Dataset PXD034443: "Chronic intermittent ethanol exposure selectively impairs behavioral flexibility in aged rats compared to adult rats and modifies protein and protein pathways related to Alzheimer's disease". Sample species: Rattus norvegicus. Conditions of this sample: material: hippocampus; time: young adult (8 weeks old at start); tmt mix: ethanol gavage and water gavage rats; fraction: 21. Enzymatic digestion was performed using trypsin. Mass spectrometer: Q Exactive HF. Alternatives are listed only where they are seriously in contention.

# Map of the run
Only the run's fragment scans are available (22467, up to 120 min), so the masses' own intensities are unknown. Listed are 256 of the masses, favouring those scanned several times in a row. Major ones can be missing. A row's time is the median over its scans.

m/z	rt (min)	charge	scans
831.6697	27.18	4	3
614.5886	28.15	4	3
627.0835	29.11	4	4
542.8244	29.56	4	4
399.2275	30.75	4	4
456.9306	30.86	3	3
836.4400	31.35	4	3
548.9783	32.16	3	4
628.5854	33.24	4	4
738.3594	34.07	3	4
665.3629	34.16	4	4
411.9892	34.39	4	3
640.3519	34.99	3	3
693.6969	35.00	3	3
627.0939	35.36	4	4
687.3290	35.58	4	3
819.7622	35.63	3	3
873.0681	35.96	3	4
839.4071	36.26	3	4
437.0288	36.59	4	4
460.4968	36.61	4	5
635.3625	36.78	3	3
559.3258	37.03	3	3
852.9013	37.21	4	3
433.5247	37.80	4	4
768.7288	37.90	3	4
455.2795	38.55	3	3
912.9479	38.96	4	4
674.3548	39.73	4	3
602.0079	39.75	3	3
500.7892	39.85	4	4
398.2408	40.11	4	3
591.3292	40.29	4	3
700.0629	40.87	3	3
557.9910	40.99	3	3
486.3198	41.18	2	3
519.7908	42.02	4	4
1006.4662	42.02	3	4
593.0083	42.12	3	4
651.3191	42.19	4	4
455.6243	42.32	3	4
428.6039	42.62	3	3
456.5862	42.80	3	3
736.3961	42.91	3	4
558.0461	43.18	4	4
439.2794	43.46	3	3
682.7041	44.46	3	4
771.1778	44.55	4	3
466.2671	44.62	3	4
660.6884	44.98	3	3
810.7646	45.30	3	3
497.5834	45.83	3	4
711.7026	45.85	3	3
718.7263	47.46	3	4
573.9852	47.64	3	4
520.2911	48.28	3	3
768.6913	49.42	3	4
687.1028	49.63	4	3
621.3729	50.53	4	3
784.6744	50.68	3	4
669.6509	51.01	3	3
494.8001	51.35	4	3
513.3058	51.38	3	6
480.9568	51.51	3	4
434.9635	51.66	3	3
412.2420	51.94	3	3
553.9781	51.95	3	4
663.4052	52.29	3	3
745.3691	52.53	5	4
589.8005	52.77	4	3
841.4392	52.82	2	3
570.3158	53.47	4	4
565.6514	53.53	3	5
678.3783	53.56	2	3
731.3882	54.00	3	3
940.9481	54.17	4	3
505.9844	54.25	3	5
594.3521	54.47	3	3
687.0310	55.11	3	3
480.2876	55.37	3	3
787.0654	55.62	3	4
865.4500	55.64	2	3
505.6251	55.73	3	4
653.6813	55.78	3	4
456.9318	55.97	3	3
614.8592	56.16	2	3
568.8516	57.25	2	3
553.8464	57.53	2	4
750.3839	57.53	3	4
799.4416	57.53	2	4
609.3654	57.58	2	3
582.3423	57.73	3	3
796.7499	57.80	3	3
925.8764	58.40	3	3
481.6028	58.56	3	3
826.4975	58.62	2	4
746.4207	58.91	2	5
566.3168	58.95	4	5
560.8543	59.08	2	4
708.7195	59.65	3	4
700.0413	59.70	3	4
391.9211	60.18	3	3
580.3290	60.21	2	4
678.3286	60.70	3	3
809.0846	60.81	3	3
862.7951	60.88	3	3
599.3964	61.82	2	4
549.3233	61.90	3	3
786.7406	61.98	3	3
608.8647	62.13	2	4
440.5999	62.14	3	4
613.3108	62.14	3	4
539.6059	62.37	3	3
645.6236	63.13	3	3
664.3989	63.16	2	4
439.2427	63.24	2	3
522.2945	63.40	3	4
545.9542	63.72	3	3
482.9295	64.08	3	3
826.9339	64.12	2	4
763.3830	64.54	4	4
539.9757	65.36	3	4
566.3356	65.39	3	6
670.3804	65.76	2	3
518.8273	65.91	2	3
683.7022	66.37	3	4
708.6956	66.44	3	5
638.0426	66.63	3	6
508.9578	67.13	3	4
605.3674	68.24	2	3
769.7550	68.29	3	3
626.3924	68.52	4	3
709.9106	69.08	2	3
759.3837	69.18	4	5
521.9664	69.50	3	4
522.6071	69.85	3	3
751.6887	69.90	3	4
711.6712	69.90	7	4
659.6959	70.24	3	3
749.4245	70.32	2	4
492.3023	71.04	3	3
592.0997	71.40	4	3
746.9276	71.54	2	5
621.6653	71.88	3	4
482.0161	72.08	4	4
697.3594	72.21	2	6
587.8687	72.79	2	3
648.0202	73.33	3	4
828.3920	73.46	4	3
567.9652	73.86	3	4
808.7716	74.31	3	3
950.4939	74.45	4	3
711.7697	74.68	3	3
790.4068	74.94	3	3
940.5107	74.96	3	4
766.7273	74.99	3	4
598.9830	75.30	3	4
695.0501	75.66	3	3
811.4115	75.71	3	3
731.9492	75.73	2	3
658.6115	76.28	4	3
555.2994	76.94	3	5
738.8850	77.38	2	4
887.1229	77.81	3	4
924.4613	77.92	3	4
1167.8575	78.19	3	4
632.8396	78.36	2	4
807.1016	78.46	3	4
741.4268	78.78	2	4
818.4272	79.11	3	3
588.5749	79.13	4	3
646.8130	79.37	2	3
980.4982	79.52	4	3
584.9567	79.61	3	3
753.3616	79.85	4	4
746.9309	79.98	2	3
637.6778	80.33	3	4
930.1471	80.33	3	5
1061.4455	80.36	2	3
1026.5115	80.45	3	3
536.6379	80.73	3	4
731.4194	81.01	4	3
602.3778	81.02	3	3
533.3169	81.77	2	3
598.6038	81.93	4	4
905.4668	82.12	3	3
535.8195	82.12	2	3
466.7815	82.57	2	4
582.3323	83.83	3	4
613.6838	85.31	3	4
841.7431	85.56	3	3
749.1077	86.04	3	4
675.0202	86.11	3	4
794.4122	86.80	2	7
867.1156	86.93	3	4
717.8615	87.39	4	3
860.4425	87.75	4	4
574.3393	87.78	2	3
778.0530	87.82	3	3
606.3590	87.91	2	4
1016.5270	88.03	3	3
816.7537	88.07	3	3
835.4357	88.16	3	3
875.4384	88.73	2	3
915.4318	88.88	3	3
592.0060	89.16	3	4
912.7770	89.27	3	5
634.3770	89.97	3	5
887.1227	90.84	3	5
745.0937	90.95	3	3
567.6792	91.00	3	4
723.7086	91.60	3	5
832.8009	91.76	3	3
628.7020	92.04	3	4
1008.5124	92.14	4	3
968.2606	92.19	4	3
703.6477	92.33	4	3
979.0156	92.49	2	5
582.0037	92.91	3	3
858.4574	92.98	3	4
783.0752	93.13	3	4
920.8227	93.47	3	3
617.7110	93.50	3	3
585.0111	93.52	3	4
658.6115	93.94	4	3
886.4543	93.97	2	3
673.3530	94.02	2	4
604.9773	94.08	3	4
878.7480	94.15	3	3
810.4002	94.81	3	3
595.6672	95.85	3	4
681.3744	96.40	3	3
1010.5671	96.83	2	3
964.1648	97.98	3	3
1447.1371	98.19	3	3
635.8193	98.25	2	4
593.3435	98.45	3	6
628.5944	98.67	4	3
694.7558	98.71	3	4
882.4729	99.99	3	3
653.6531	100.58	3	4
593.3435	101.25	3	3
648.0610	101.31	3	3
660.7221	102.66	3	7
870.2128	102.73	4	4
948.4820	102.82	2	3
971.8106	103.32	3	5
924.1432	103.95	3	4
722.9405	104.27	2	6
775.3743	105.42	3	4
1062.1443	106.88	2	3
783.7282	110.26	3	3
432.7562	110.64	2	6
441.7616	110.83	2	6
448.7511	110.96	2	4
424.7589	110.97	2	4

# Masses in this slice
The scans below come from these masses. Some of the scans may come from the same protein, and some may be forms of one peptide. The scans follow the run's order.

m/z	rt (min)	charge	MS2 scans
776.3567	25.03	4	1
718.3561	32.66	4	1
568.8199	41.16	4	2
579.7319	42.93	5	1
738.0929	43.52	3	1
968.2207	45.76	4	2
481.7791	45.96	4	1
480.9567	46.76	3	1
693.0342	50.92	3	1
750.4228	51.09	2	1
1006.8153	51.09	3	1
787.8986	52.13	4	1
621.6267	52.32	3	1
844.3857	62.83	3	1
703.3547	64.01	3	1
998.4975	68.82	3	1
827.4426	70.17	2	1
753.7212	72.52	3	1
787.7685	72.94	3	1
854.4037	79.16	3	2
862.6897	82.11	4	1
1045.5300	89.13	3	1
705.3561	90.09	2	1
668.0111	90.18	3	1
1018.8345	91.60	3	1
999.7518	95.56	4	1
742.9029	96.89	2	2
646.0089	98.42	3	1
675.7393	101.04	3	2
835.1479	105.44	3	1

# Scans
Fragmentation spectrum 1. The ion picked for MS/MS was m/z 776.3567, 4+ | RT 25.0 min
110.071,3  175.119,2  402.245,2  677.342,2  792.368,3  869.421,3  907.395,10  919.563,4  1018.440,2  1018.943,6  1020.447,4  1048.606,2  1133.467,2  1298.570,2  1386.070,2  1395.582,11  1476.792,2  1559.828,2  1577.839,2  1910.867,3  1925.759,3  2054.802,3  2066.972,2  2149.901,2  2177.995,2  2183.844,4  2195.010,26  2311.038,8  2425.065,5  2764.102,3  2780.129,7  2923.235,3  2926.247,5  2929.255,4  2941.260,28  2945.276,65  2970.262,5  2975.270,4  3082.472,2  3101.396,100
Fragment annotation: 175.119 [y1] | 919.563 [y5] | 1048.606 [y6] | 1910.867 [y13] | 2066.972 [y14] | 2311.038 [y16] | 677.342 [b4] | 792.368 [b5] | 907.395 [b6] | 1925.759 [b14] | 2054.802 [b15] | 2183.844 [b16] | 2177.995 [y15-H2O]
Possible sequences:
  (+304.21)-AGEDDDEREC(+57.02)GEEEEEQPSK(+304.21)R: highly likely
Protein: Spliceosome associated factor 3, U4/U6 recycling protein (Sart3, D3ZAS8)

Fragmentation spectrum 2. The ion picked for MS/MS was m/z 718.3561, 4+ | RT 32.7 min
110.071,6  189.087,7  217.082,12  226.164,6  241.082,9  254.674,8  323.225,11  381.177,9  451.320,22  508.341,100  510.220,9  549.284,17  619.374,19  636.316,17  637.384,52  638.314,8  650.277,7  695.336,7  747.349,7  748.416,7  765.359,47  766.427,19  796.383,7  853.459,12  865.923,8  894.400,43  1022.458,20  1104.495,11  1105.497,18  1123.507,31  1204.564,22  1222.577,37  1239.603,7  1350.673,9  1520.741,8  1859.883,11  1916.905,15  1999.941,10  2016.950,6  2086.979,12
Fragment annotation: 451.320 [y1] | 226.164 [y1++] | 508.341 [y2] | 254.674 [y2++] | 637.384 [y3] | 766.427 [y4] | 853.459 [y5] | 1520.741 [y12] | 1350.673 [b9] | 865.923 [b13++] | 1859.883 [b14] | 1916.905 [b15] | 619.374 [y3-H2O] | 748.416 [y4-H2O] | 1999.941 [b16-H2O] | 2086.979 [b17-H2O] | 217.082 [a2] | 189.087 [TS internal] | 381.177 [PGPE internal] | 510.220 [PGPEE internal]
Possible sequences:
  EDSEEQTVK(+304.21)PGPEEGTSEEGK(+304.21): highly likely
Protein: Microtubule-associated protein 1A (Map1a, P34926)

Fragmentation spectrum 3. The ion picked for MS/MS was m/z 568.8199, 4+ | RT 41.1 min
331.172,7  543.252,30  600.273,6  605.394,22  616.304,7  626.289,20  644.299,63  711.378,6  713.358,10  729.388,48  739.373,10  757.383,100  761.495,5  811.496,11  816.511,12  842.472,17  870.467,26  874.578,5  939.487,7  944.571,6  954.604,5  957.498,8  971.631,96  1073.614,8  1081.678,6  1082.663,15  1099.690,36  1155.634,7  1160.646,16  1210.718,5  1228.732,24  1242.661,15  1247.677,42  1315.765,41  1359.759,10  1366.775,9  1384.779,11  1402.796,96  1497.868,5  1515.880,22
Fragment annotation: 605.394 [y3] | 761.495 [y4] | 874.578 [y5] | 971.631 [y6] | 1099.690 [y7] | 1228.732 [y8] | 1315.765 [y9] | 1402.796 [y10] | 1515.880 [y11] | 331.172 [b3] | 543.252 [b5] | 644.299 [b6] | 757.383 [b7] | 870.467 [b8] | 957.498 [b9] | 954.604 [y6-NH3] | 1082.663 [y7-NH3] | 1210.718 [y8-H2O] | 1384.779 [y10-H2O] | 1497.868 [y11-H2O] | 626.289 [b6-H2O] | 739.373 [b7-H2O] | 939.487 [b9-H2O] | 616.304 [a6] | 729.388 [a7] | 842.472 [a8]
Possible sequences:
  SSRPDTLLSSEQPLRPGK(+304.21): almost certain
Protein: Microtubule-associated protein 1A (Map1a, P34926)

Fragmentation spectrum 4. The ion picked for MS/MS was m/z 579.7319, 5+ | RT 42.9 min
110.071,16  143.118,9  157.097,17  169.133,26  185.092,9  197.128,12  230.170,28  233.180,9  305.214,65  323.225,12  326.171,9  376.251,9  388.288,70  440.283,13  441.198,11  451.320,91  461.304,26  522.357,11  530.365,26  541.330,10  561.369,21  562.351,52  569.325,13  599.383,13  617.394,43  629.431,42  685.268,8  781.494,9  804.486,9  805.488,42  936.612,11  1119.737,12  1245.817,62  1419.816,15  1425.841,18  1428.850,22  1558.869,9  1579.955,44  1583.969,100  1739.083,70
Fragment annotation: 451.320 [y1] | 185.092 [b2] | 617.394 [b3] | 1245.817 [b6] | 561.369 [y2-H2O] | 562.351 [y2-NH3] | 599.383 [b3-H2O] | 157.097 [a2] | 326.171 [PVE internal] | 441.198 [PVED internal] | 629.431 [K(+304.21)PV internal] | 685.268 [PVEDED internal] | 305.214 [intact tag]
Possible sequences:
  SPK(+304.21)PVK(+304.21)PVEDEDDTGLQK(+304.21): about even
Protein: Protocadherin 1 (Pcdh1, A0A8I5XVV3), if the peptide is right

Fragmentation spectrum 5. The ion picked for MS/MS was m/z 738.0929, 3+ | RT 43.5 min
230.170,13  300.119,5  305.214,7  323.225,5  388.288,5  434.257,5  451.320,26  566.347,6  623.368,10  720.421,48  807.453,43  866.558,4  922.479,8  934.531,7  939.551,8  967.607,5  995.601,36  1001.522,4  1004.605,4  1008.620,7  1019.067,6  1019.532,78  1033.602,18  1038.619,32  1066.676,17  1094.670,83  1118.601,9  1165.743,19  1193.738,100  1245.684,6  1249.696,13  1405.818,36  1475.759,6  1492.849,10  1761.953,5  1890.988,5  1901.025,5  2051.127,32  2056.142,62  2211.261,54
Fragment annotation: 451.320 [y1] | 566.347 [y2] | 623.368 [y3] | 720.421 [y4] | 807.453 [y5] | 922.479 [y6] | 1019.532 [y7] | 1118.601 [y8] | 434.257 [b1] | 866.558 [b2] | 995.601 [b3] | 1094.670 [b4] | 1193.738 [b5] | 1405.818 [b7] | 1492.849 [b8] | 1761.953 [b11] | 1001.522 [y7-H2O] | 967.607 [a3] | 1066.676 [a4] | 1165.743 [a5] | 300.119 [PDS internal] | 305.214 [intact tag]
Possible sequences:
  (+304.21)-EK(+304.21)EVVPDSPGDK(+304.21): almost certain
Protein: Microtubule-associated protein 1A (Map1a, P34926)

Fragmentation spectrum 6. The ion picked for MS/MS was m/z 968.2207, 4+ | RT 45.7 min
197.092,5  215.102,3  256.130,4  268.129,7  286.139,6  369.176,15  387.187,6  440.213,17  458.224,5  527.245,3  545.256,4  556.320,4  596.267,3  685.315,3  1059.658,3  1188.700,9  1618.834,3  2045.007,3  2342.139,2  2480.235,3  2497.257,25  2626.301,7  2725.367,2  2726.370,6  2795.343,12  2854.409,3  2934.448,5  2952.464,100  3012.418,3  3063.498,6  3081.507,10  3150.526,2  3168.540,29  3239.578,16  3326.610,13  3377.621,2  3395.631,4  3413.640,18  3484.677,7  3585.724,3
Fragment annotation: 556.320 [y6] | 1059.658 [y8] | 1188.700 [y9] | 1618.834 [y13] | 2045.007 [y17] | 2497.257 [y21] | 2626.301 [y22] | 2725.367 [y23] | 2854.409 [y24] | 215.102 [b2] | 286.139 [b3] | 387.187 [b4] | 458.224 [b5] | 545.256 [b6] | 2480.235 [y21-NH3] | 2934.448 [y25-NH3] | 3063.498 [y26-NH3] | 3150.526 [y27-NH3] | 3395.631 [y30-NH3] | 197.092 [b2-H2O] | 268.129 [b3-H2O] | 369.176 [b4-H2O] | 440.213 [b5-H2O] | 527.245 [b6-H2O] | 685.315 [b8-H2O] | 2726.370 [y23 iso1]
Possible sequences:
  (+42.01)-ATATASSASEPEVEPQARPEAEGEEDEAK(+304.21)PAGVGR: highly likely
Protein: Spliceosome associated factor 3, U4/U6 recycling protein (Sart3, D3ZAS8)

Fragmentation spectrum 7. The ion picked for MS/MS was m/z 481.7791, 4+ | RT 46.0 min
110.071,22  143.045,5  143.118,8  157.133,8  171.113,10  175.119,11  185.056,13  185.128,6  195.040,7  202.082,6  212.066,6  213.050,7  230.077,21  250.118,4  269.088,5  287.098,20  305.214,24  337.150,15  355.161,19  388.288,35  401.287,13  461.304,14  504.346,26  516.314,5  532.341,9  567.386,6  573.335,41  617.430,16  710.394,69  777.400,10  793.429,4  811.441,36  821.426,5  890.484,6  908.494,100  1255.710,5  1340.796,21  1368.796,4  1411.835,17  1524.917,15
Fragment annotation: 175.119 [y1] | 401.287 [y3] | 516.314 [y4] | 573.335 [y5] | 710.394 [y6] | 811.441 [y7] | 908.494 [y8] | 1340.796 [y9] | 1411.835 [y10] | 1524.917 [y11] | 230.077 [b2] | 287.098 [b3] | 793.429 [y7-H2O] | 890.484 [y8-H2O] | 212.066 [b2-H2O] | 213.050 [b2-NH3] | 269.088 [b3-H2O] | 202.082 [a2] | 143.118 [GL-CO internal] | 157.133 [LA-CO internal] | 171.113 [GL internal] | 185.128 [LA internal] | 504.346 [AK(+304.21) internal] | 617.430 [LAK(+304.21) internal] | 110.071 [immonium H] | 305.214 [intact tag]
Possible sequences:
  DNGLLAK(+304.21)PTHGDIIR: almost certain
Protein: Ornithine aminotransferase, mitochondrial (Oat, P04182)

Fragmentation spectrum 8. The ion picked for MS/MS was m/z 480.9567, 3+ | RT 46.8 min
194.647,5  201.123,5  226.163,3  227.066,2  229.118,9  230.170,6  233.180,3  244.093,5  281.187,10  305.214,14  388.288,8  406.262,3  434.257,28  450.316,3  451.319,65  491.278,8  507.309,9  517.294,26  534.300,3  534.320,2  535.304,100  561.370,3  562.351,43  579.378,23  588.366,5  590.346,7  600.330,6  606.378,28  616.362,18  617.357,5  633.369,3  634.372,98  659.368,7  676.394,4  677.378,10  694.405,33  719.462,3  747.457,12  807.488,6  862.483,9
Fragment annotation: 451.319 [y1] | 226.163 [y1++] | 579.378 [y2] | 694.405 [y3] | 807.488 [y4] | 434.257 [b1] | 535.304 [b2] | 634.372 [b3] | 747.457 [b4] | 862.483 [b5] | 561.370 [y2-H2O] | 562.351 [y2-NH3] | 676.394 [y3-H2O] | 677.378 [y3-NH3] | 517.294 [b2-H2O] | 616.362 [b3-H2O] | 406.262 [a1] | 507.309 [a2] | 606.378 [a3] | 719.462 [a4] | 201.123 [TV internal] | 229.118 [LD internal] | 244.093 [DQ internal] | 305.214 [intact tag]
Possible sequences:
  (+304.21)-ETVLDQK(+304.21): almost certain
Protein: Microtubule-associated protein 1A (Map1a, P34926)

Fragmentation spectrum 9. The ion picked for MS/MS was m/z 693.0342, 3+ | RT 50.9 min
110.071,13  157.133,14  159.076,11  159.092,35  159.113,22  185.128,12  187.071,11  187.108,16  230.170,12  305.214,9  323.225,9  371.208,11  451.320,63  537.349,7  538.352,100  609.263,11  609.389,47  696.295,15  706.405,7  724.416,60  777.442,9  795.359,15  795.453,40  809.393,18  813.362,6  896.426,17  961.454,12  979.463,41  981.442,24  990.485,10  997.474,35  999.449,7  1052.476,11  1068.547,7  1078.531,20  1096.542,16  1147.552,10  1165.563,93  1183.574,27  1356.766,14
Fragment annotation: 451.320 [y1] | 538.352 [y2] | 609.389 [y3] | 724.416 [y4] | 795.453 [y5] | 185.128 [b2] | 371.208 [b3] | 809.393 [b7] | 896.426 [b8] | 997.474 [b9] | 1096.542 [b10] | 1183.574 [b11] | 706.405 [y4-H2O] | 777.442 [y5-H2O] | 979.463 [b9-H2O] | 1078.531 [b10-H2O] | 1165.563 [b11-H2O] | 157.133 [a2] | 1068.547 [a10] | 159.076 [AS internal] | 159.113 [VS-CO internal] | 187.071 [AD internal] | 187.108 [VS internal] | 110.071 [immonium H] | 159.092 [immonium W] | 305.214 [intact tag]
Possible sequences:
  LAWVSHDSTVSVADASK(+304.21): almost certain
Protein: Actin-related protein 2/3 complex subunit 1A (Arpc1a, Q99PD4)

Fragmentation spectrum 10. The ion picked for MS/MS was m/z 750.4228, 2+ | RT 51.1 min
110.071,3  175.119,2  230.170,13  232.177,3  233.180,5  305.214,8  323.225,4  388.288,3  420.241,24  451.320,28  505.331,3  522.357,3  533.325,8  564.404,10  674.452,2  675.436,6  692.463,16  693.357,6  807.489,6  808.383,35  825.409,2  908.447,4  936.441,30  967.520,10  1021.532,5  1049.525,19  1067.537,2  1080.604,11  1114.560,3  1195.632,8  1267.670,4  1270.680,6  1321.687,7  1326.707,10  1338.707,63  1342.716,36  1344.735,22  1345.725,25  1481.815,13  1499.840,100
Fragment annotation: 451.320 [y1] | 564.404 [y2] | 692.463 [y3] | 807.489 [y4] | 967.520 [y5] | 1080.604 [y6] | 420.241 [b1] | 533.325 [b2] | 693.357 [b3] | 808.383 [b4] | 936.441 [b5] | 1049.525 [b6] | 674.452 [y3-H2O] | 675.436 [y3-NH3] | 505.331 [a2] | 908.447 [a5] | 1021.532 [a6] | 1499.840 [parent] | 305.214 [intact tag]
Possible sequences:
  (+304.21)-DIC(+57.02)DQIK(+304.21): almost certain
Protein: Sorbin and SH3 domain-containing protein 2 (Sorbs2, O35413)

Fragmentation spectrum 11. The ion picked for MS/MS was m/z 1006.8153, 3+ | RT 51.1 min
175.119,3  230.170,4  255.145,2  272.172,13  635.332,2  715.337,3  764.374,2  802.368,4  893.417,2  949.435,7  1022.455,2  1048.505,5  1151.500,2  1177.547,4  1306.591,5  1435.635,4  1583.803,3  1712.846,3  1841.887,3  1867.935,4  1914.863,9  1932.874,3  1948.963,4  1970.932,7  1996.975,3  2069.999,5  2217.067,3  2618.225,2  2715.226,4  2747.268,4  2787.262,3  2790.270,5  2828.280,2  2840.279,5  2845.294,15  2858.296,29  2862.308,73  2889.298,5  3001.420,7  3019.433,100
Fragment annotation: 175.119 [y1] | 272.172 [y2] | 715.337 [y6] | 802.368 [y7] | 949.435 [y8] | 1048.505 [y9] | 1177.547 [y10] | 1306.591 [y11] | 1435.635 [y12] | 1867.935 [y13] | 1996.975 [y14] | 635.332 [b4] | 764.374 [b5] | 893.417 [b6] | 1022.455 [b7] | 1151.500 [b8] | 1583.803 [b9] | 1712.846 [b10] | 1841.887 [b11] | 1970.932 [b12] | 2069.999 [b13] | 2217.067 [b14] | 2618.225 [b18] | 2747.268 [b19] | 255.145 [y2-NH3]
Possible sequences:
  (+304.21)-GGSEEEEEK(+304.21)EEEVFSGQEEPR: almost certain
Protein: Transmembrane protein 119 (Tmem119, A6J222)

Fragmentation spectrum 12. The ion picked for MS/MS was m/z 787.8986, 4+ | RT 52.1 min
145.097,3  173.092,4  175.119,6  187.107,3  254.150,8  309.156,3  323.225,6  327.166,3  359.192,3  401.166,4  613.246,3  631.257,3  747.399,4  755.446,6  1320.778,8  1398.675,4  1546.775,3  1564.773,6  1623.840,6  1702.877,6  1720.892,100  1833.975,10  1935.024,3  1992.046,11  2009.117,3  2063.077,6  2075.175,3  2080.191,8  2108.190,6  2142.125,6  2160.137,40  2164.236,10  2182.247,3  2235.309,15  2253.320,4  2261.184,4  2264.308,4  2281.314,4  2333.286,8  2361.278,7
Fragment annotation: 175.119 [y1] | 747.399 [y7] | 1398.675 [y14-H2O]
Possible sequences:
  (+304.21)-ATVSPSTDETPAGTLPGGSFSHSALSVDR: about even
Protein: Microtubule-associated protein 1A (Map1a, P34926), if the peptide is right

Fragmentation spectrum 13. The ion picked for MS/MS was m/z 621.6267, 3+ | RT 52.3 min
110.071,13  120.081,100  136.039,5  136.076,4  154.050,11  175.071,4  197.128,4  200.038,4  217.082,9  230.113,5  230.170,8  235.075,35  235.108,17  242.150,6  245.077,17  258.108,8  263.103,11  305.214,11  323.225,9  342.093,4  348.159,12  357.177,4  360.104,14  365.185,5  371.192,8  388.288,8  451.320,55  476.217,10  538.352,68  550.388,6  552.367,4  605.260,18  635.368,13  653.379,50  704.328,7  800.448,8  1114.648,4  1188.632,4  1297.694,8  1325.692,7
Fragment annotation: 451.320 [y1] | 538.352 [y2] | 653.379 [y3] | 800.448 [y4] | 235.075 [b2] | 348.159 [b3] | 476.217 [b4] | 605.260 [b5] | 704.328 [b6] | 635.368 [y3-H2O] | 217.082 [DE-CO internal] | 230.113 [QE-CO internal] | 235.108 [DF-CO internal] | 242.150 [IQ internal] | 245.077 [DE internal] | 258.108 [QE internal] | 263.103 [DF internal] | 342.093 [DED-H2O internal] | 357.177 [QEV internal] | 360.104 [DED internal] | 371.192 [IQE internal] | 120.081 [immonium F] | 305.214 [intact tag]
Possible sequences:
  SM(+15.99)IQEVDEDFDSK(+304.21): almost certain
Protein: EF-hand domain-containing protein D2 (Efhd2, Q4FZY0)

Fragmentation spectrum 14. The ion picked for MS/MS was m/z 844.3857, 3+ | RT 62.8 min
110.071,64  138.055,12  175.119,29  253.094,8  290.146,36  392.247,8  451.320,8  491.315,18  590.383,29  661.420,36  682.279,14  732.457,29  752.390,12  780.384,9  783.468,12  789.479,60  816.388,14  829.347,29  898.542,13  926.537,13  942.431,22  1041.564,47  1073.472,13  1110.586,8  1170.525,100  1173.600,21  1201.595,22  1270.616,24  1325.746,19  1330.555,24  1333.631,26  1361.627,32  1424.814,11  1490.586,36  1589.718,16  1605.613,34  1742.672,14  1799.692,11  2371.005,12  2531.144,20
Fragment annotation: 175.119 [y1] | 290.146 [y2] | 682.279 [y5] | 829.347 [y6] | 942.431 [y7] | 1073.472 [y8] | 1170.525 [y9] | 1330.555 [y10] | 1490.586 [y11] | 1605.613 [y12] | 1742.672 [y13] | 1799.692 [y14] | 392.247 [b1] | 491.315 [b2] | 590.383 [b3] | 661.420 [b4] | 732.457 [b5] | 789.479 [b6] | 926.537 [b7] | 1041.564 [b8] | 1201.595 [b9] | 1361.627 [b10] | 1589.718 [b12] | 898.542 [a7] | 1173.600 [a9] | 1333.631 [a10] | 2531.144 [parent] | 253.094 [HD internal] | 110.071 [immonium H]
Possible sequences:
  (+304.21)-SVVAAGHDC(+57.02)C(+57.02)PMLFNYDDR: almost certain
Protein: Actin-related protein 2/3 complex subunit 1A (Arpc1a, Q99PD4)

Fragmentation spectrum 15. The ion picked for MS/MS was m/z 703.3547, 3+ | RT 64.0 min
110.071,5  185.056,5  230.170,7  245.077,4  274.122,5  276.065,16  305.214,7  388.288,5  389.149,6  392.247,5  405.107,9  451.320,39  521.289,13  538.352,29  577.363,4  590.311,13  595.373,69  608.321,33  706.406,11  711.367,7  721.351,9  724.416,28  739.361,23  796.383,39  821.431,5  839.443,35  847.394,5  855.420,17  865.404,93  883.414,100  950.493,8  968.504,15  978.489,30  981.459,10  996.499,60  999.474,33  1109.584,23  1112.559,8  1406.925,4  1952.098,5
Fragment annotation: 451.320 [y1] | 538.352 [y2] | 595.373 [y3] | 724.416 [y4] | 839.443 [y5] | 999.474 [y6] | 1112.559 [y7] | 392.247 [b1] | 521.289 [b2] | 608.321 [b3] | 739.361 [b4] | 796.383 [b5] | 883.414 [b6] | 996.499 [b7] | 1109.584 [b8] | 577.363 [y3-H2O] | 706.406 [y4-H2O] | 821.431 [y5-H2O] | 981.459 [y6-H2O] | 590.311 [b3-H2O] | 721.351 [b4-H2O] | 865.404 [b6-H2O] | 978.489 [b7-H2O] | 711.367 [a4] | 855.420 [a6] | 968.504 [a7] | 245.077 [DE internal] | 274.122 [LC(+57.02) internal] | 276.065 [C(+57.02)D internal] | 389.149 [LC(+57.02)D internal] | 405.107 [C(+57.02)DE internal] | 305.214 [intact tag]
Possible sequences:
  (+304.21)-SESMGSLLC(+57.02)DEGSK(+304.21): almost certain
Protein: Sorbin and SH3 domain-containing protein 2 (Sorbs2, O35413)

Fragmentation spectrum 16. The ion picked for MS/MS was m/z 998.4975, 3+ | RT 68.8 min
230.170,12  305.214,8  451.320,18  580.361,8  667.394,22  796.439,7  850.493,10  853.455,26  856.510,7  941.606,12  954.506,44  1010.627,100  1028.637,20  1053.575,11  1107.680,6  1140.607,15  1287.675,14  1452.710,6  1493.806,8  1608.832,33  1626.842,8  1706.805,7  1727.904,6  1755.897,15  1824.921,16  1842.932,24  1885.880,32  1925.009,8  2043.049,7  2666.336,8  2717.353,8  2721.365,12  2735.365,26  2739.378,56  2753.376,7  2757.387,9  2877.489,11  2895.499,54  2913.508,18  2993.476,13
Fragment annotation: 451.320 [y1] | 580.361 [y2] | 667.394 [y3] | 796.439 [y4] | 853.455 [y5] | 954.506 [y6] | 1053.575 [y7] | 1140.607 [y8] | 1287.675 [y9] | 1885.880 [y14] | 941.606 [b3] | 1706.805 [b9] | 1010.627 [b4-H3PO4] | 1107.680 [b5-H3PO4] | 1493.806 [b8-H3PO4] | 1608.832 [b9-H3PO4] | 1755.897 [b10-H3PO4] | 1842.932 [b11-H3PO4] | 2043.049 [b13-H3PO4] | 2993.476 [parent] | 305.214 [intact tag]
Possible sequences:
  (+304.21)-GFK(+304.21)S(+79.97)PPC(+57.02)EDFSVTGESEK(+304.21): highly likely
Protein: Microtubule-associated protein 1A (Map1a, P34926)

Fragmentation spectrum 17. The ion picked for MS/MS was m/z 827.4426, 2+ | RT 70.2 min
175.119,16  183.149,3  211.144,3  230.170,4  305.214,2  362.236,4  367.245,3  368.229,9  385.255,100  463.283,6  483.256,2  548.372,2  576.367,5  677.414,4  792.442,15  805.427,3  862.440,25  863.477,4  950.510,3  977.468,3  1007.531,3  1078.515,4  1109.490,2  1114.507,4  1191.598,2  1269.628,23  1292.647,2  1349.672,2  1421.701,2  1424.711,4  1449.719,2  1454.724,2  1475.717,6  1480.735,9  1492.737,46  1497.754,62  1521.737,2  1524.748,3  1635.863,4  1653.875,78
Fragment annotation: 175.119 [y1] | 385.255 [y3] | 862.440 [y8] | 977.468 [y9] | 1078.515 [y10] | 1191.598 [y11] | 1292.647 [y12] | 362.236 [b1] | 463.283 [b2] | 576.367 [b3] | 677.414 [b4] | 792.442 [b5] | 863.477 [b6] | 950.510 [b7] | 1007.531 [b8] | 1269.628 [b10] | 367.245 [y3-H2O] | 368.229 [y3-NH3] | 483.256 [y4-NH3] | 548.372 [a3] | 1653.875 [parent] | 183.149 [PL-CO internal] | 211.144 [PL internal] | 305.214 [intact tag]
Possible sequences:
  (+304.21)-GTITDASGFDPLR: almost certain
Protein: Annexin (Anxa11, F7FLB7)

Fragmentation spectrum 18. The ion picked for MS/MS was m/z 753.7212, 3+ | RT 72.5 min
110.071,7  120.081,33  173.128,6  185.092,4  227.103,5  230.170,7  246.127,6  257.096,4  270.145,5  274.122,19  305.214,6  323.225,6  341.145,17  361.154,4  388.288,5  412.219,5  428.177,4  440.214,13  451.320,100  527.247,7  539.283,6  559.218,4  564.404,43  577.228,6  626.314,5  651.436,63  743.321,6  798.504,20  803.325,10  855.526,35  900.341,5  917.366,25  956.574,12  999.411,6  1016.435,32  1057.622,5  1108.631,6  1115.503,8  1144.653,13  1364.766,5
Fragment annotation: 451.320 [y1] | 564.404 [y2] | 651.436 [y3] | 798.504 [y4] | 855.526 [y5] | 956.574 [y6] | 1057.622 [y7] | 1144.653 [y8] | 274.122 [b2] | 361.154 [b3] | 577.228 [b5] | 803.325 [b7] | 917.366 [b8] | 1016.435 [b9] | 1115.503 [b10] | 559.218 [b5-H2O] | 900.341 [b8-NH3] | 999.411 [b9-NH3] | 246.127 [a2] | 185.092 [SP internal] | 227.103 [PE internal] | 341.145 [PEN internal] | 428.177 [SPEN internal] | 440.214 [PENV internal] | 539.283 [PENVV internal] | 626.314 [PENVVS internal] | 120.081 [immonium F] | 305.214 [intact tag]
Possible sequences:
  LC(+57.02)SESPENVVSTTGFSIK(+304.21): almost certain
Protein: ADP-ribosylation factor like GTPase 15 (Arl15, A0ABK0LJG8)

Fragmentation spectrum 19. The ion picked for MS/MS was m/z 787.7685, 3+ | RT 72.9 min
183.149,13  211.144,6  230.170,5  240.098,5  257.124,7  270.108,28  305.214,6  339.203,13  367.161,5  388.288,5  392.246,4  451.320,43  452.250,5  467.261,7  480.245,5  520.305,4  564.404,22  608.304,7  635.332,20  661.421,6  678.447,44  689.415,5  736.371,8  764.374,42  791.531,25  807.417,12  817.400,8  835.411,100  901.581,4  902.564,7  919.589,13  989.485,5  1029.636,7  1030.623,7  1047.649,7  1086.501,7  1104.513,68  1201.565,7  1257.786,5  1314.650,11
Fragment annotation: 451.320 [y1] | 564.404 [y2] | 678.447 [y3] | 791.531 [y4] | 919.589 [y5] | 1047.649 [y6] | 1257.786 [y8] | 392.246 [b1] | 520.305 [b2] | 635.332 [b3] | 764.374 [b4] | 835.411 [b5] | 989.485 [b7] | 1104.513 [b8] | 1201.565 [b9] | 1314.650 [b10] | 661.421 [y3-NH3] | 902.564 [y5-NH3] | 1030.623 [y6-NH3] | 817.400 [b5-H2O] | 1086.501 [b8-H2O] | 807.417 [a5] | 183.149 [PI-CO internal] | 211.144 [PI internal] | 257.124 [QQ internal] | 270.108 [PGD internal] | 339.203 [PIQ internal] | 367.161 [PGDP internal] | 467.261 [PIQQ internal] | 480.245 [PGDPI internal] | 608.304 [PGDPIQ internal] | 305.214 [intact tag]
Possible sequences:
  (+304.21)-SQDEAPGDPIQQLNLK(+304.21): almost certain
Protein: FERM domain containing kindlin 3 (Fermt3, B2GVB9)

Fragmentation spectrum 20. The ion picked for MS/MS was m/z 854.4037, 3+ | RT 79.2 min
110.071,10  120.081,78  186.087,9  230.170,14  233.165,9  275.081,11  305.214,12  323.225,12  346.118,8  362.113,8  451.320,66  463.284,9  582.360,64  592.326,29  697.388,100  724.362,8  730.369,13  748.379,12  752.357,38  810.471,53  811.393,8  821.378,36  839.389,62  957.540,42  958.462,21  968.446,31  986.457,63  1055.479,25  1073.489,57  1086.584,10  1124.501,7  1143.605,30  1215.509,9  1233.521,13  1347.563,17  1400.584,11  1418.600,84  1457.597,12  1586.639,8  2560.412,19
Fragment annotation: 451.320 [y1] | 582.360 [y2] | 697.388 [y3] | 810.471 [y4] | 957.540 [y5] | 1086.584 [y6] | 1143.605 [y7] | 463.284 [b2] | 592.326 [b3] | 752.357 [b4] | 839.389 [b5] | 986.457 [b6] | 1073.489 [b7] | 1233.521 [b8] | 1347.563 [b9] | 1418.600 [b10] | 821.378 [b5-H2O] | 968.446 [b6-H2O] | 1055.479 [b7-H2O] | 1215.509 [b8-H2O] | 1400.584 [b10-H2O] | 1586.639 [b12-H2O] | 724.362 [a4] | 811.393 [a5] | 958.462 [a6] | 186.087 [NA internal] | 275.081 [C(+57.02)N internal] | 346.118 [C(+57.02)NA internal] | 362.113 [SC(+57.02)N internal] | 120.081 [immonium F] | 305.214 [intact tag]
Possible sequences:
  (+304.21)-GTEC(+57.02)SFSC(+57.02)NAGEFLDMK(+304.21): almost certain
Protein: Endosome-lysosome associated apoptosis and autophagy regulator 1 (Elapor1, F1MAB2)

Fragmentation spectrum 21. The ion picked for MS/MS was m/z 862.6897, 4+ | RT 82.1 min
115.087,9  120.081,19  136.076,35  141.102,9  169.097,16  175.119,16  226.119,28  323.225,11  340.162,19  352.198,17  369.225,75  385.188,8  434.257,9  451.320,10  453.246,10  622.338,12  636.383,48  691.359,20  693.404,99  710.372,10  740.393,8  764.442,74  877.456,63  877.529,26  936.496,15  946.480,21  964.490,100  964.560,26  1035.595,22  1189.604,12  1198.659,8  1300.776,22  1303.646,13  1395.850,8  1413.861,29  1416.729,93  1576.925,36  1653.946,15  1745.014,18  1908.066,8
Fragment annotation: 175.119 [y1] | 369.225 [y3] | 636.383 [y6] | 693.404 [y7] | 764.442 [y8] | 877.529 [y9] | 964.560 [y10] | 1035.595 [y11] | 1198.659 [y12] | 434.257 [b1] | 622.338 [b3] | 877.456 [b6] | 964.490 [b7] | 1189.604 [b9] | 1303.646 [b10] | 1416.729 [b11] | 352.198 [y3-NH3] | 691.359 [b4-H2O] | 946.480 [b7-H2O] | 936.496 [a7] | 141.102 [PA-CO internal] | 169.097 [PA internal] | 226.119 [PQ internal] | 340.162 [PQN internal] | 453.246 [PQNL internal] | 120.081 [immonium F] | 136.076 [immonium Y]
Possible sequences:
  (+304.21)-ETSSPASPQNLQSDTPAFSYASLAGPAVPPR: almost certain
Protein: Microtubule-associated protein 1A (Map1a, P34926)

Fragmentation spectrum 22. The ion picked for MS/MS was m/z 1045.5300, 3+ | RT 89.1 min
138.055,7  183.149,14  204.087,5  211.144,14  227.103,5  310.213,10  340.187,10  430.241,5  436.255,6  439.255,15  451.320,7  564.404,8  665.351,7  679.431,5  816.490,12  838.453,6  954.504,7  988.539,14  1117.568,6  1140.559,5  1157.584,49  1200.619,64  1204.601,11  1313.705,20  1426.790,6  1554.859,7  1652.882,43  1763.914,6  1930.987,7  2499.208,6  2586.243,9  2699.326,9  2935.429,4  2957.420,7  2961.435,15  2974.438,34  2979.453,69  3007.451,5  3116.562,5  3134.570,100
Fragment annotation: 430.241 [y4] | 1157.584 [y11] | 1930.987 [y18] | 2499.208 [y24] | 2586.243 [y25] | 2699.326 [y26] | 436.255 [b1] | 954.504 [b7] | 1117.568 [b8] | 1204.601 [b9] | 838.453 [y8-NH3] | 1140.559 [y11-NH3] | 3134.570 [parent]
Possible sequences:
  (+304.21)-MLSGGFGYSPFLSITDGNMPATRPASR: highly likely
Protein: Myeloid leukemia factor 2 (Mlf2, A0ABK0LWT5)

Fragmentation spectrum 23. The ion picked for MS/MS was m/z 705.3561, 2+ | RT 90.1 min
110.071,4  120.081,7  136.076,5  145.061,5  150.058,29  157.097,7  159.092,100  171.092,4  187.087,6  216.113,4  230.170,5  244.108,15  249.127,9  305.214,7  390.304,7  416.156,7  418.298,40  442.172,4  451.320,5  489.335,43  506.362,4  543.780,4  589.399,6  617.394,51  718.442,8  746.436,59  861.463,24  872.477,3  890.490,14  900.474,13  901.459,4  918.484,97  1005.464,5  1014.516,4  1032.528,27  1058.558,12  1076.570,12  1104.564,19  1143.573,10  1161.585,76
Fragment annotation: nothing assigned
Possible sequences: not identified

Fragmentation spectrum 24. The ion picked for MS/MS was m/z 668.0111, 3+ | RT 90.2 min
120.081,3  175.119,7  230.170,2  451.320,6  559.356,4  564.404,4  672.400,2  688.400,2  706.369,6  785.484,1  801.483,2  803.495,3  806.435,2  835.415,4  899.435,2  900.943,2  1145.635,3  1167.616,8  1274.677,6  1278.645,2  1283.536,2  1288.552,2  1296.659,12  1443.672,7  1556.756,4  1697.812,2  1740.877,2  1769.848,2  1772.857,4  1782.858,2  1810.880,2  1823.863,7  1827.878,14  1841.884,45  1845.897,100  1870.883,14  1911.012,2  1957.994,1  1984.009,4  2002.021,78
Fragment annotation: 175.119 [y1] | 559.356 [y5] | 688.400 [y6] | 801.483 [y7] | 1145.635 [y10] | 1296.659 [y11] | 706.369 [b5] | 1443.672 [b11] | 1556.756 [b12] | 1740.877 [b14] | 1278.645 [y11-H2O] | 2002.021 [parent]
Possible sequences:
  (+304.21)-GAGTDEAC(+57.02)LIEILASR + a sodium ion in place of a proton (+21.982 Da) (site open): highly likely
Protein: Annexin (Anxa11, F7FLB7)

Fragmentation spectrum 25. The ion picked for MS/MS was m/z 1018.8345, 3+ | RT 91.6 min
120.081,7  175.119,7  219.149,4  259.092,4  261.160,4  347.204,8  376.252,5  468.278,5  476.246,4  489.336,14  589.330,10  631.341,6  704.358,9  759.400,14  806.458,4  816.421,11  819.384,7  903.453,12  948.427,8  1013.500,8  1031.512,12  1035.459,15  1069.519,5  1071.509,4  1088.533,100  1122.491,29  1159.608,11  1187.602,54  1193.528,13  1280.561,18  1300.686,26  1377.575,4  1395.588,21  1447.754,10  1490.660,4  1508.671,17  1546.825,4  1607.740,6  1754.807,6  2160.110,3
Fragment annotation: 175.119 [y1] | 347.204 [y3] | 476.246 [y4] | 589.330 [y5] | 704.358 [y6] | 819.384 [y7] | 948.427 [y8] | 1035.459 [y9] | 1122.491 [y10] | 1193.528 [y11] | 1280.561 [y12] | 1395.588 [y13] | 1508.671 [y14] | 1607.740 [y15] | 1754.807 [y16] | 468.278 [b1] | 631.341 [b2] | 759.400 [b3] | 816.421 [b4] | 903.453 [b5] | 1031.512 [b6] | 1088.533 [b7] | 1187.602 [b8] | 1300.686 [b9] | 1447.754 [b10] | 1546.825 [b11] | 1377.575 [y13-H2O] | 1490.660 [y14-H2O] | 1013.500 [b6-H2O] | 1071.509 [b7-NH3] | 1159.608 [a8] | 261.160 [IF internal] | 120.081 [immonium F]
Possible sequences:
  (+304.21)-YYQGSQGVIFVLDSASSEDDLETAR: almost certain
Protein: ADP-ribosylation factor like GTPase 15 (Arl15, A0ABK0LJG8)

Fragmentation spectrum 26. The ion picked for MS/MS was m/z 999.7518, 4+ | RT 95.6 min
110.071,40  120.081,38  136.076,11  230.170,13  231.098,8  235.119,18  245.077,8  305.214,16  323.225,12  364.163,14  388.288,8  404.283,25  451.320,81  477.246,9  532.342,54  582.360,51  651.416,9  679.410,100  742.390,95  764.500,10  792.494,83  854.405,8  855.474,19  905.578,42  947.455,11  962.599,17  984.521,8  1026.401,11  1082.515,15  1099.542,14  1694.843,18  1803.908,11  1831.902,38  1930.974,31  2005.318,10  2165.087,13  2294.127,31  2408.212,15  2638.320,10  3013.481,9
Fragment annotation: 451.320 [y1] | 582.360 [y2] | 742.390 [y3] | 855.474 [y4] | 984.521 [y5] | 1099.542 [y6] | 404.283 [b1] | 532.342 [b2] | 679.410 [b3] | 792.494 [b4] | 905.578 [b5] | 962.599 [b6] | 1694.843 [b12] | 1831.902 [b13] | 1930.974 [b14] | 2165.087 [b16] | 2294.127 [b17] | 1082.515 [y6-NH3] | 2638.320 [b20-NH3] | 651.416 [a3] | 764.500 [a4] | 1803.908 [a13] | 231.098 [TE internal] | 235.119 [PH internal] | 245.077 [ED internal] | 364.163 [PHE internal] | 477.246 [PHEL internal] | 110.071 [immonium H] | 120.081 [immonium F] | 305.214 [intact tag]
Possible sequences:
  (+304.21)-VQFILGTEEDEEHVPHELFTELDEIC(+57.02)MK(+304.21): almost certain
Protein: Electroneutral sodium bicarbonate exchanger 1 (Slc4a8, Q6RVG2)

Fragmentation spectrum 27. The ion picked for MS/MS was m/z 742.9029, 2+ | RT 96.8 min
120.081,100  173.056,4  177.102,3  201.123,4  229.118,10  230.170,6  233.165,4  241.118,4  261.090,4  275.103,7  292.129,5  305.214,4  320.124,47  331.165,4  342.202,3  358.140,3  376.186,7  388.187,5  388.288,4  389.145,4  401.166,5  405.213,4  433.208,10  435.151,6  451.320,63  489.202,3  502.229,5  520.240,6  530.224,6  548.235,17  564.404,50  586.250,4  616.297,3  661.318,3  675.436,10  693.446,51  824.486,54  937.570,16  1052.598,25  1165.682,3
Fragment annotation: 451.320 [y1] | 564.404 [y2] | 693.446 [y3] | 824.486 [y4] | 937.570 [y5] | 1052.598 [y6] | 1165.682 [y7] | 173.056 [b2] | 320.124 [b3] | 433.208 [b4] | 548.235 [b5] | 661.318 [b6] | 675.436 [y3-H2O] | 530.224 [b5-H2O] | 292.129 [a3] | 405.213 [a4] | 520.240 [a5] | 201.123 [ID-CO internal] | 229.118 [ID internal] | 261.090 [ME internal] | 342.202 [IDL internal] | 376.186 [FID internal] | 489.202 [DLME internal] | 120.081 [immonium F] | 305.214 [intact tag]
Possible sequences:
  DGFIDLMELK(+304.21): almost certain
Protein: EF-hand domain-containing protein D2 (Efhd2, Q4FZY0)

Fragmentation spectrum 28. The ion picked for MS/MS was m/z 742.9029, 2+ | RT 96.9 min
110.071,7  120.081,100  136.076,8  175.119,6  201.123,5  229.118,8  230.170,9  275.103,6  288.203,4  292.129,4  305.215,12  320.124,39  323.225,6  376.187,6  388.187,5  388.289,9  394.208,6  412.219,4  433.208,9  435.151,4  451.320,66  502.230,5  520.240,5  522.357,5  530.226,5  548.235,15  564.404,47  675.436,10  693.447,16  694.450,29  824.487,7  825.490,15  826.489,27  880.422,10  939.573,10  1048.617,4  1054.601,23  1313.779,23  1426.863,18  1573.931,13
The same precursor as scan 27 and at about the same time. Recurring here: scan 27's b3, b4, b5, y1, y2, y3 and y4.
Fragment annotation: 451.320 [y1] | 564.404 [y2] | 693.447 [y3] | 824.487 [y4] | 320.124 [b3] | 433.208 [b4] | 548.235 [b5] | 675.436 [y3-H2O] | 530.226 [b5-H2O] | 292.129 [a3] | 520.240 [a5] | 201.123 [ID-CO internal] | 229.118 [ID internal] | 376.187 [FID internal] | 120.081 [immonium F] | 305.215 [intact tag]
Possible sequences:
  DGFIDLMELK(+304.21): almost certain
Protein: EF-hand domain-containing protein D2 (Efhd2, Q4FZY0)

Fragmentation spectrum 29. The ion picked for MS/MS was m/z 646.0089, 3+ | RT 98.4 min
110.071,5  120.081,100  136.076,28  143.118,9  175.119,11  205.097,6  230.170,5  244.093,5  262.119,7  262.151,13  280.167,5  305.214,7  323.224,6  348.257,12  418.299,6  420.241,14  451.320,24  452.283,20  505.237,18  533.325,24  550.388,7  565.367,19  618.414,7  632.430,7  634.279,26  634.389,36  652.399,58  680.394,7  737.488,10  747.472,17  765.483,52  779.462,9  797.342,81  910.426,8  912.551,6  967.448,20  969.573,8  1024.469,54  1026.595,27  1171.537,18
Fragment annotation: 175.119 [y1] | 262.151 [y2] | 505.237 [y4] | 634.279 [y5] | 797.342 [y6] | 910.426 [y7] | 967.448 [y8] | 1024.469 [y9] | 1171.537 [y10] | 452.283 [b1] | 565.367 [b2] | 652.399 [b3] | 765.483 [b4] | 912.551 [b5] | 969.573 [b6] | 1026.595 [b7] | 634.389 [b3-H2O] | 747.472 [b4-H2O] | 737.488 [a4] | 205.097 [FG internal] | 244.093 [EN internal] | 262.119 [FGG internal] | 120.081 [immonium F] | 136.076 [immonium Y] | 305.214 [intact tag]
Possible sequences:
  (+304.21)-FLSLFGGIYENESR: almost certain
Protein: Chloride channel protein 2 (Clcn2, P35525)

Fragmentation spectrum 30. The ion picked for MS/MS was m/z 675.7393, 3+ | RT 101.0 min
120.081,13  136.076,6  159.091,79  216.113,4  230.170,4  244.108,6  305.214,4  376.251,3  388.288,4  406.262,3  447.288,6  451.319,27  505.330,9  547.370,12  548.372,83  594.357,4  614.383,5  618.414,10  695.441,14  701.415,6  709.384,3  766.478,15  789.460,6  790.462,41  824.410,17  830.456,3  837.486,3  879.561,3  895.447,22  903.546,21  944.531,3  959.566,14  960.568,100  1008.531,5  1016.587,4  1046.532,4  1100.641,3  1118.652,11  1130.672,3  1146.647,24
Fragment annotation: 451.319 [y1] | 548.372 [y2] | 695.441 [y3] | 766.478 [y4] | 879.561 [y5] | 406.262 [b1] | 505.330 [b2] | 618.414 [b3] | 790.462 [b5] | 903.546 [b6] | 960.568 [b7] | 1146.647 [b8] | 1118.652 [a8] | 216.113 [GW-CO internal] | 244.108 [GW internal] | 120.081 [immonium F] | 159.091 [immonium W] | 305.214 [intact tag]
Possible sequences:
  (+304.21)-TVLGDLGWIAFPK(+304.21): almost certain
Protein: Ephrin type-A receptor 5 (Epha5, P54757)

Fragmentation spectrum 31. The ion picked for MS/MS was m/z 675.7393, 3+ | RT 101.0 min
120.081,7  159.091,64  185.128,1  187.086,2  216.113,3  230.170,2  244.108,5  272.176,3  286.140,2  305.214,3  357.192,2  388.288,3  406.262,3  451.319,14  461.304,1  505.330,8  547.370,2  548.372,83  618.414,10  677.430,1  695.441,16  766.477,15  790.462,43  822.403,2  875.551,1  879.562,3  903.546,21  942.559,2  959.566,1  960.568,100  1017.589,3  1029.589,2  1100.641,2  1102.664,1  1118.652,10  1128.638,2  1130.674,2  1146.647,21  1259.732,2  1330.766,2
The same precursor as scan 30 and at about the same time. Shared peaks include scan 30's b6, b7, b8, y1, y2, y3, y4 and y5.
Fragment annotation: 451.319 [y1] | 548.372 [y2] | 695.441 [y3] | 766.477 [y4] | 879.562 [y5] | 406.262 [b1] | 505.330 [b2] | 618.414 [b3] | 790.462 [b5] | 903.546 [b6] | 960.568 [b7] | 1146.647 [b8] | 1259.732 [b9] | 1330.766 [b10] | 677.430 [y3-H2O] | 942.559 [b7-H2O] | 1128.638 [b8-H2O] | 875.551 [a6] | 1118.652 [a8] | 185.128 [IA internal] | 216.113 [GW-CO internal] | 244.108 [GW internal] | 286.140 [LGD internal] | 357.192 [LGW internal] | 120.081 [immonium F] | 159.091 [immonium W] | 305.214 [intact tag]
Possible sequences:
  (+304.21)-TVLGDLGWIAFPK(+304.21): almost certain
Protein: Ephrin type-A receptor 5 (Epha5, P54757)

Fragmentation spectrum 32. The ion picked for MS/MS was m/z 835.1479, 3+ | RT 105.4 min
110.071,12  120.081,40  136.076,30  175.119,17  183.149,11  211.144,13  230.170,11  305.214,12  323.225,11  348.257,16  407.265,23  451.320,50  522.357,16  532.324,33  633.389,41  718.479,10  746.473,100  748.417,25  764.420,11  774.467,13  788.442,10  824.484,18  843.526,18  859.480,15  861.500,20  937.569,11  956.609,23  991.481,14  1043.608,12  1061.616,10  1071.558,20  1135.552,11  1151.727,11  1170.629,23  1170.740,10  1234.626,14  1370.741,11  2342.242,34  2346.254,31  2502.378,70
Fragment annotation: 175.119 [y1] | 532.324 [y4] | 788.442 [y6] | 859.480 [y7] | 1135.552 [y9] | 1234.626 [y10] | 633.389 [b3] | 746.473 [b4] | 843.526 [b5] | 956.609 [b6] | 1170.740 [b8] | 1071.558 [y9-CH4SO] | 1170.629 [y10-CH4SO] | 1370.741 [y12-CH4SO] | 718.479 [a4] | 120.081 [immonium F] | 305.214 [intact tag]
Possible sequences:
  (+304.21)-TINIPLLTVVEM(+15.99)AQQPFLR: almost certain
Protein: Lysosome membrane protein 2 (Scarb2, P27615)

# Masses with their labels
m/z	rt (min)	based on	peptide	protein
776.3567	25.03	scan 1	(+304.21)-AGEDDDEREC(+57.02)GEEEEEQPSK(+304.21)R	Sart3
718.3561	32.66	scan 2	EDSEEQTVK(+304.21)PGPEEGTSEEGK(+304.21)	Map1a
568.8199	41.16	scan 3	SSRPDTLLSSEQPLRPGK(+304.21)	Map1a
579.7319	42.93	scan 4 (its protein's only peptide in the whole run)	SPK(+304.21)PVK(+304.21)PVEDEDDTGLQK(+304.21) (uncertain)	Pcdh1, if the peptide is right (rests on one peptide)
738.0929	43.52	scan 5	(+304.21)-EK(+304.21)EVVPDSPGDK(+304.21)	Map1a
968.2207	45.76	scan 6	(+42.01)-ATATASSASEPEVEPQARPEAEGEEDEAK(+304.21)PAGVGR	Sart3
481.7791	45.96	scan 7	DNGLLAK(+304.21)PTHGDIIR	Oat
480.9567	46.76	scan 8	(+304.21)-ETVLDQK(+304.21)	Map1a
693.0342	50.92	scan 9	LAWVSHDSTVSVADASK(+304.21)	Arpc1a
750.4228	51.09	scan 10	(+304.21)-DIC(+57.02)DQIK(+304.21)	Sorbs2
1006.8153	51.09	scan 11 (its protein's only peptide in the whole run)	(+304.21)-GGSEEEEEK(+304.21)EEEVFSGQEEPR	Tmem119 (rests on one peptide)
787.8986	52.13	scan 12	(+304.21)-ATVSPSTDETPAGTLPGGSFSHSALSVDR (uncertain)	Map1a, if the peptide is right
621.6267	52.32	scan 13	SM(+15.99)IQEVDEDFDSK(+304.21)	Efhd2
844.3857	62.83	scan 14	(+304.21)-SVVAAGHDC(+57.02)C(+57.02)PMLFNYDDR	Arpc1a
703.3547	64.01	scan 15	(+304.21)-SESMGSLLC(+57.02)DEGSK(+304.21)	Sorbs2
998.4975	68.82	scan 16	(+304.21)-GFK(+304.21)S(+79.97)PPC(+57.02)EDFSVTGESEK(+304.21)	Map1a
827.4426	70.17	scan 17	(+304.21)-GTITDASGFDPLR	Anxa11
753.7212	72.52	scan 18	LC(+57.02)SESPENVVSTTGFSIK(+304.21)	Arl15
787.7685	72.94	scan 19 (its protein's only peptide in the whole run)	(+304.21)-SQDEAPGDPIQQLNLK(+304.21)	Fermt3 (rests on one peptide)
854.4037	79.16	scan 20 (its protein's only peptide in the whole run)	(+304.21)-GTEC(+57.02)SFSC(+57.02)NAGEFLDMK(+304.21)	Elapor1 (rests on one peptide)
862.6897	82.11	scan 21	(+304.21)-ETSSPASPQNLQSDTPAFSYASLAGPAVPPR	Map1a
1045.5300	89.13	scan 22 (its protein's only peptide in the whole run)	(+304.21)-MLSGGFGYSPFLSITDGNMPATRPASR	Mlf2 (rests on one peptide)
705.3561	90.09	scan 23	no label	-
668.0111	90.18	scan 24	(+304.21)-GAGTDEAC(+57.02)LIEILASR with a sodium ion in place of a proton (+21.982 Da) (unlocalised)	Anxa11
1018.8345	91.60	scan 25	(+304.21)-YYQGSQGVIFVLDSASSEDDLETAR	Arl15
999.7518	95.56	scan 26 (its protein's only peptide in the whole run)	(+304.21)-VQFILGTEEDEEHVPHELFTELDEIC(+57.02)MK(+304.21)	Slc4a8 (rests on one peptide)
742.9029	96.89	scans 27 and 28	DGFIDLMELK(+304.21)	Efhd2
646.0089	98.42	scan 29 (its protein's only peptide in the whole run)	(+304.21)-FLSLFGGIYENESR	Clcn2 (rests on one peptide)
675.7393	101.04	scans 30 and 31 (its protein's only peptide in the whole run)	(+304.21)-TVLGDLGWIAFPK(+304.21)	Epha5 (rests on one peptide)
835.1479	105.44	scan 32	(+304.21)-TINIPLLTVVEM(+15.99)AQQPFLR	Scarb2

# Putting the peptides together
- Scans 1 and 6: 2 peptides of Spliceosome associated factor 3, U4/U6 recycling protein (Sart3, D3ZAS8). These scans cover residues 2-36 and 641-661 of its 978 residues.
- Scans 2, 3, 5, 8, 16 and 21: 6 peptides of Microtubule-associated protein 1A (Map1a, P34926). These scans cover residues 591-602, 904-921, 1035-1055, 1561-1567, 1982-2012 and 2375-2392 of its 2774 residues. Scan 12 may belong here too.
- Scans 9 and 14: 2 peptides of Actin-related protein 2/3 complex subunit 1A (Arpc1a, Q99PD4). These scans cover residues 219-235 and 259-277 of its 370 residues.
- Scans 10 and 15: 2 peptides of Sorbin and SH3 domain-containing protein 2 (Sorbs2, O35413). These scans cover residues 497-510 and 831-837 of its 1196 residues.
- Scans 13, 27 and 28: 2 peptides of EF-hand domain-containing protein D2 (Efhd2, Q4FZY0). These scans cover residues 108-117 and 134-146 of its 239 residues.
- Scans 17 and 24: 2 peptides of Annexin (Anxa11, F7FLB7). These scans cover residues 293-305 and 388-403 of its 606 residues.
- Scans 18 and 25: 2 peptides of ADP-ribosylation factor like GTPase 15 (Arl15, A0ABK0LJG8). These scans cover residues 105-122 and 149-173 of its 257 residues.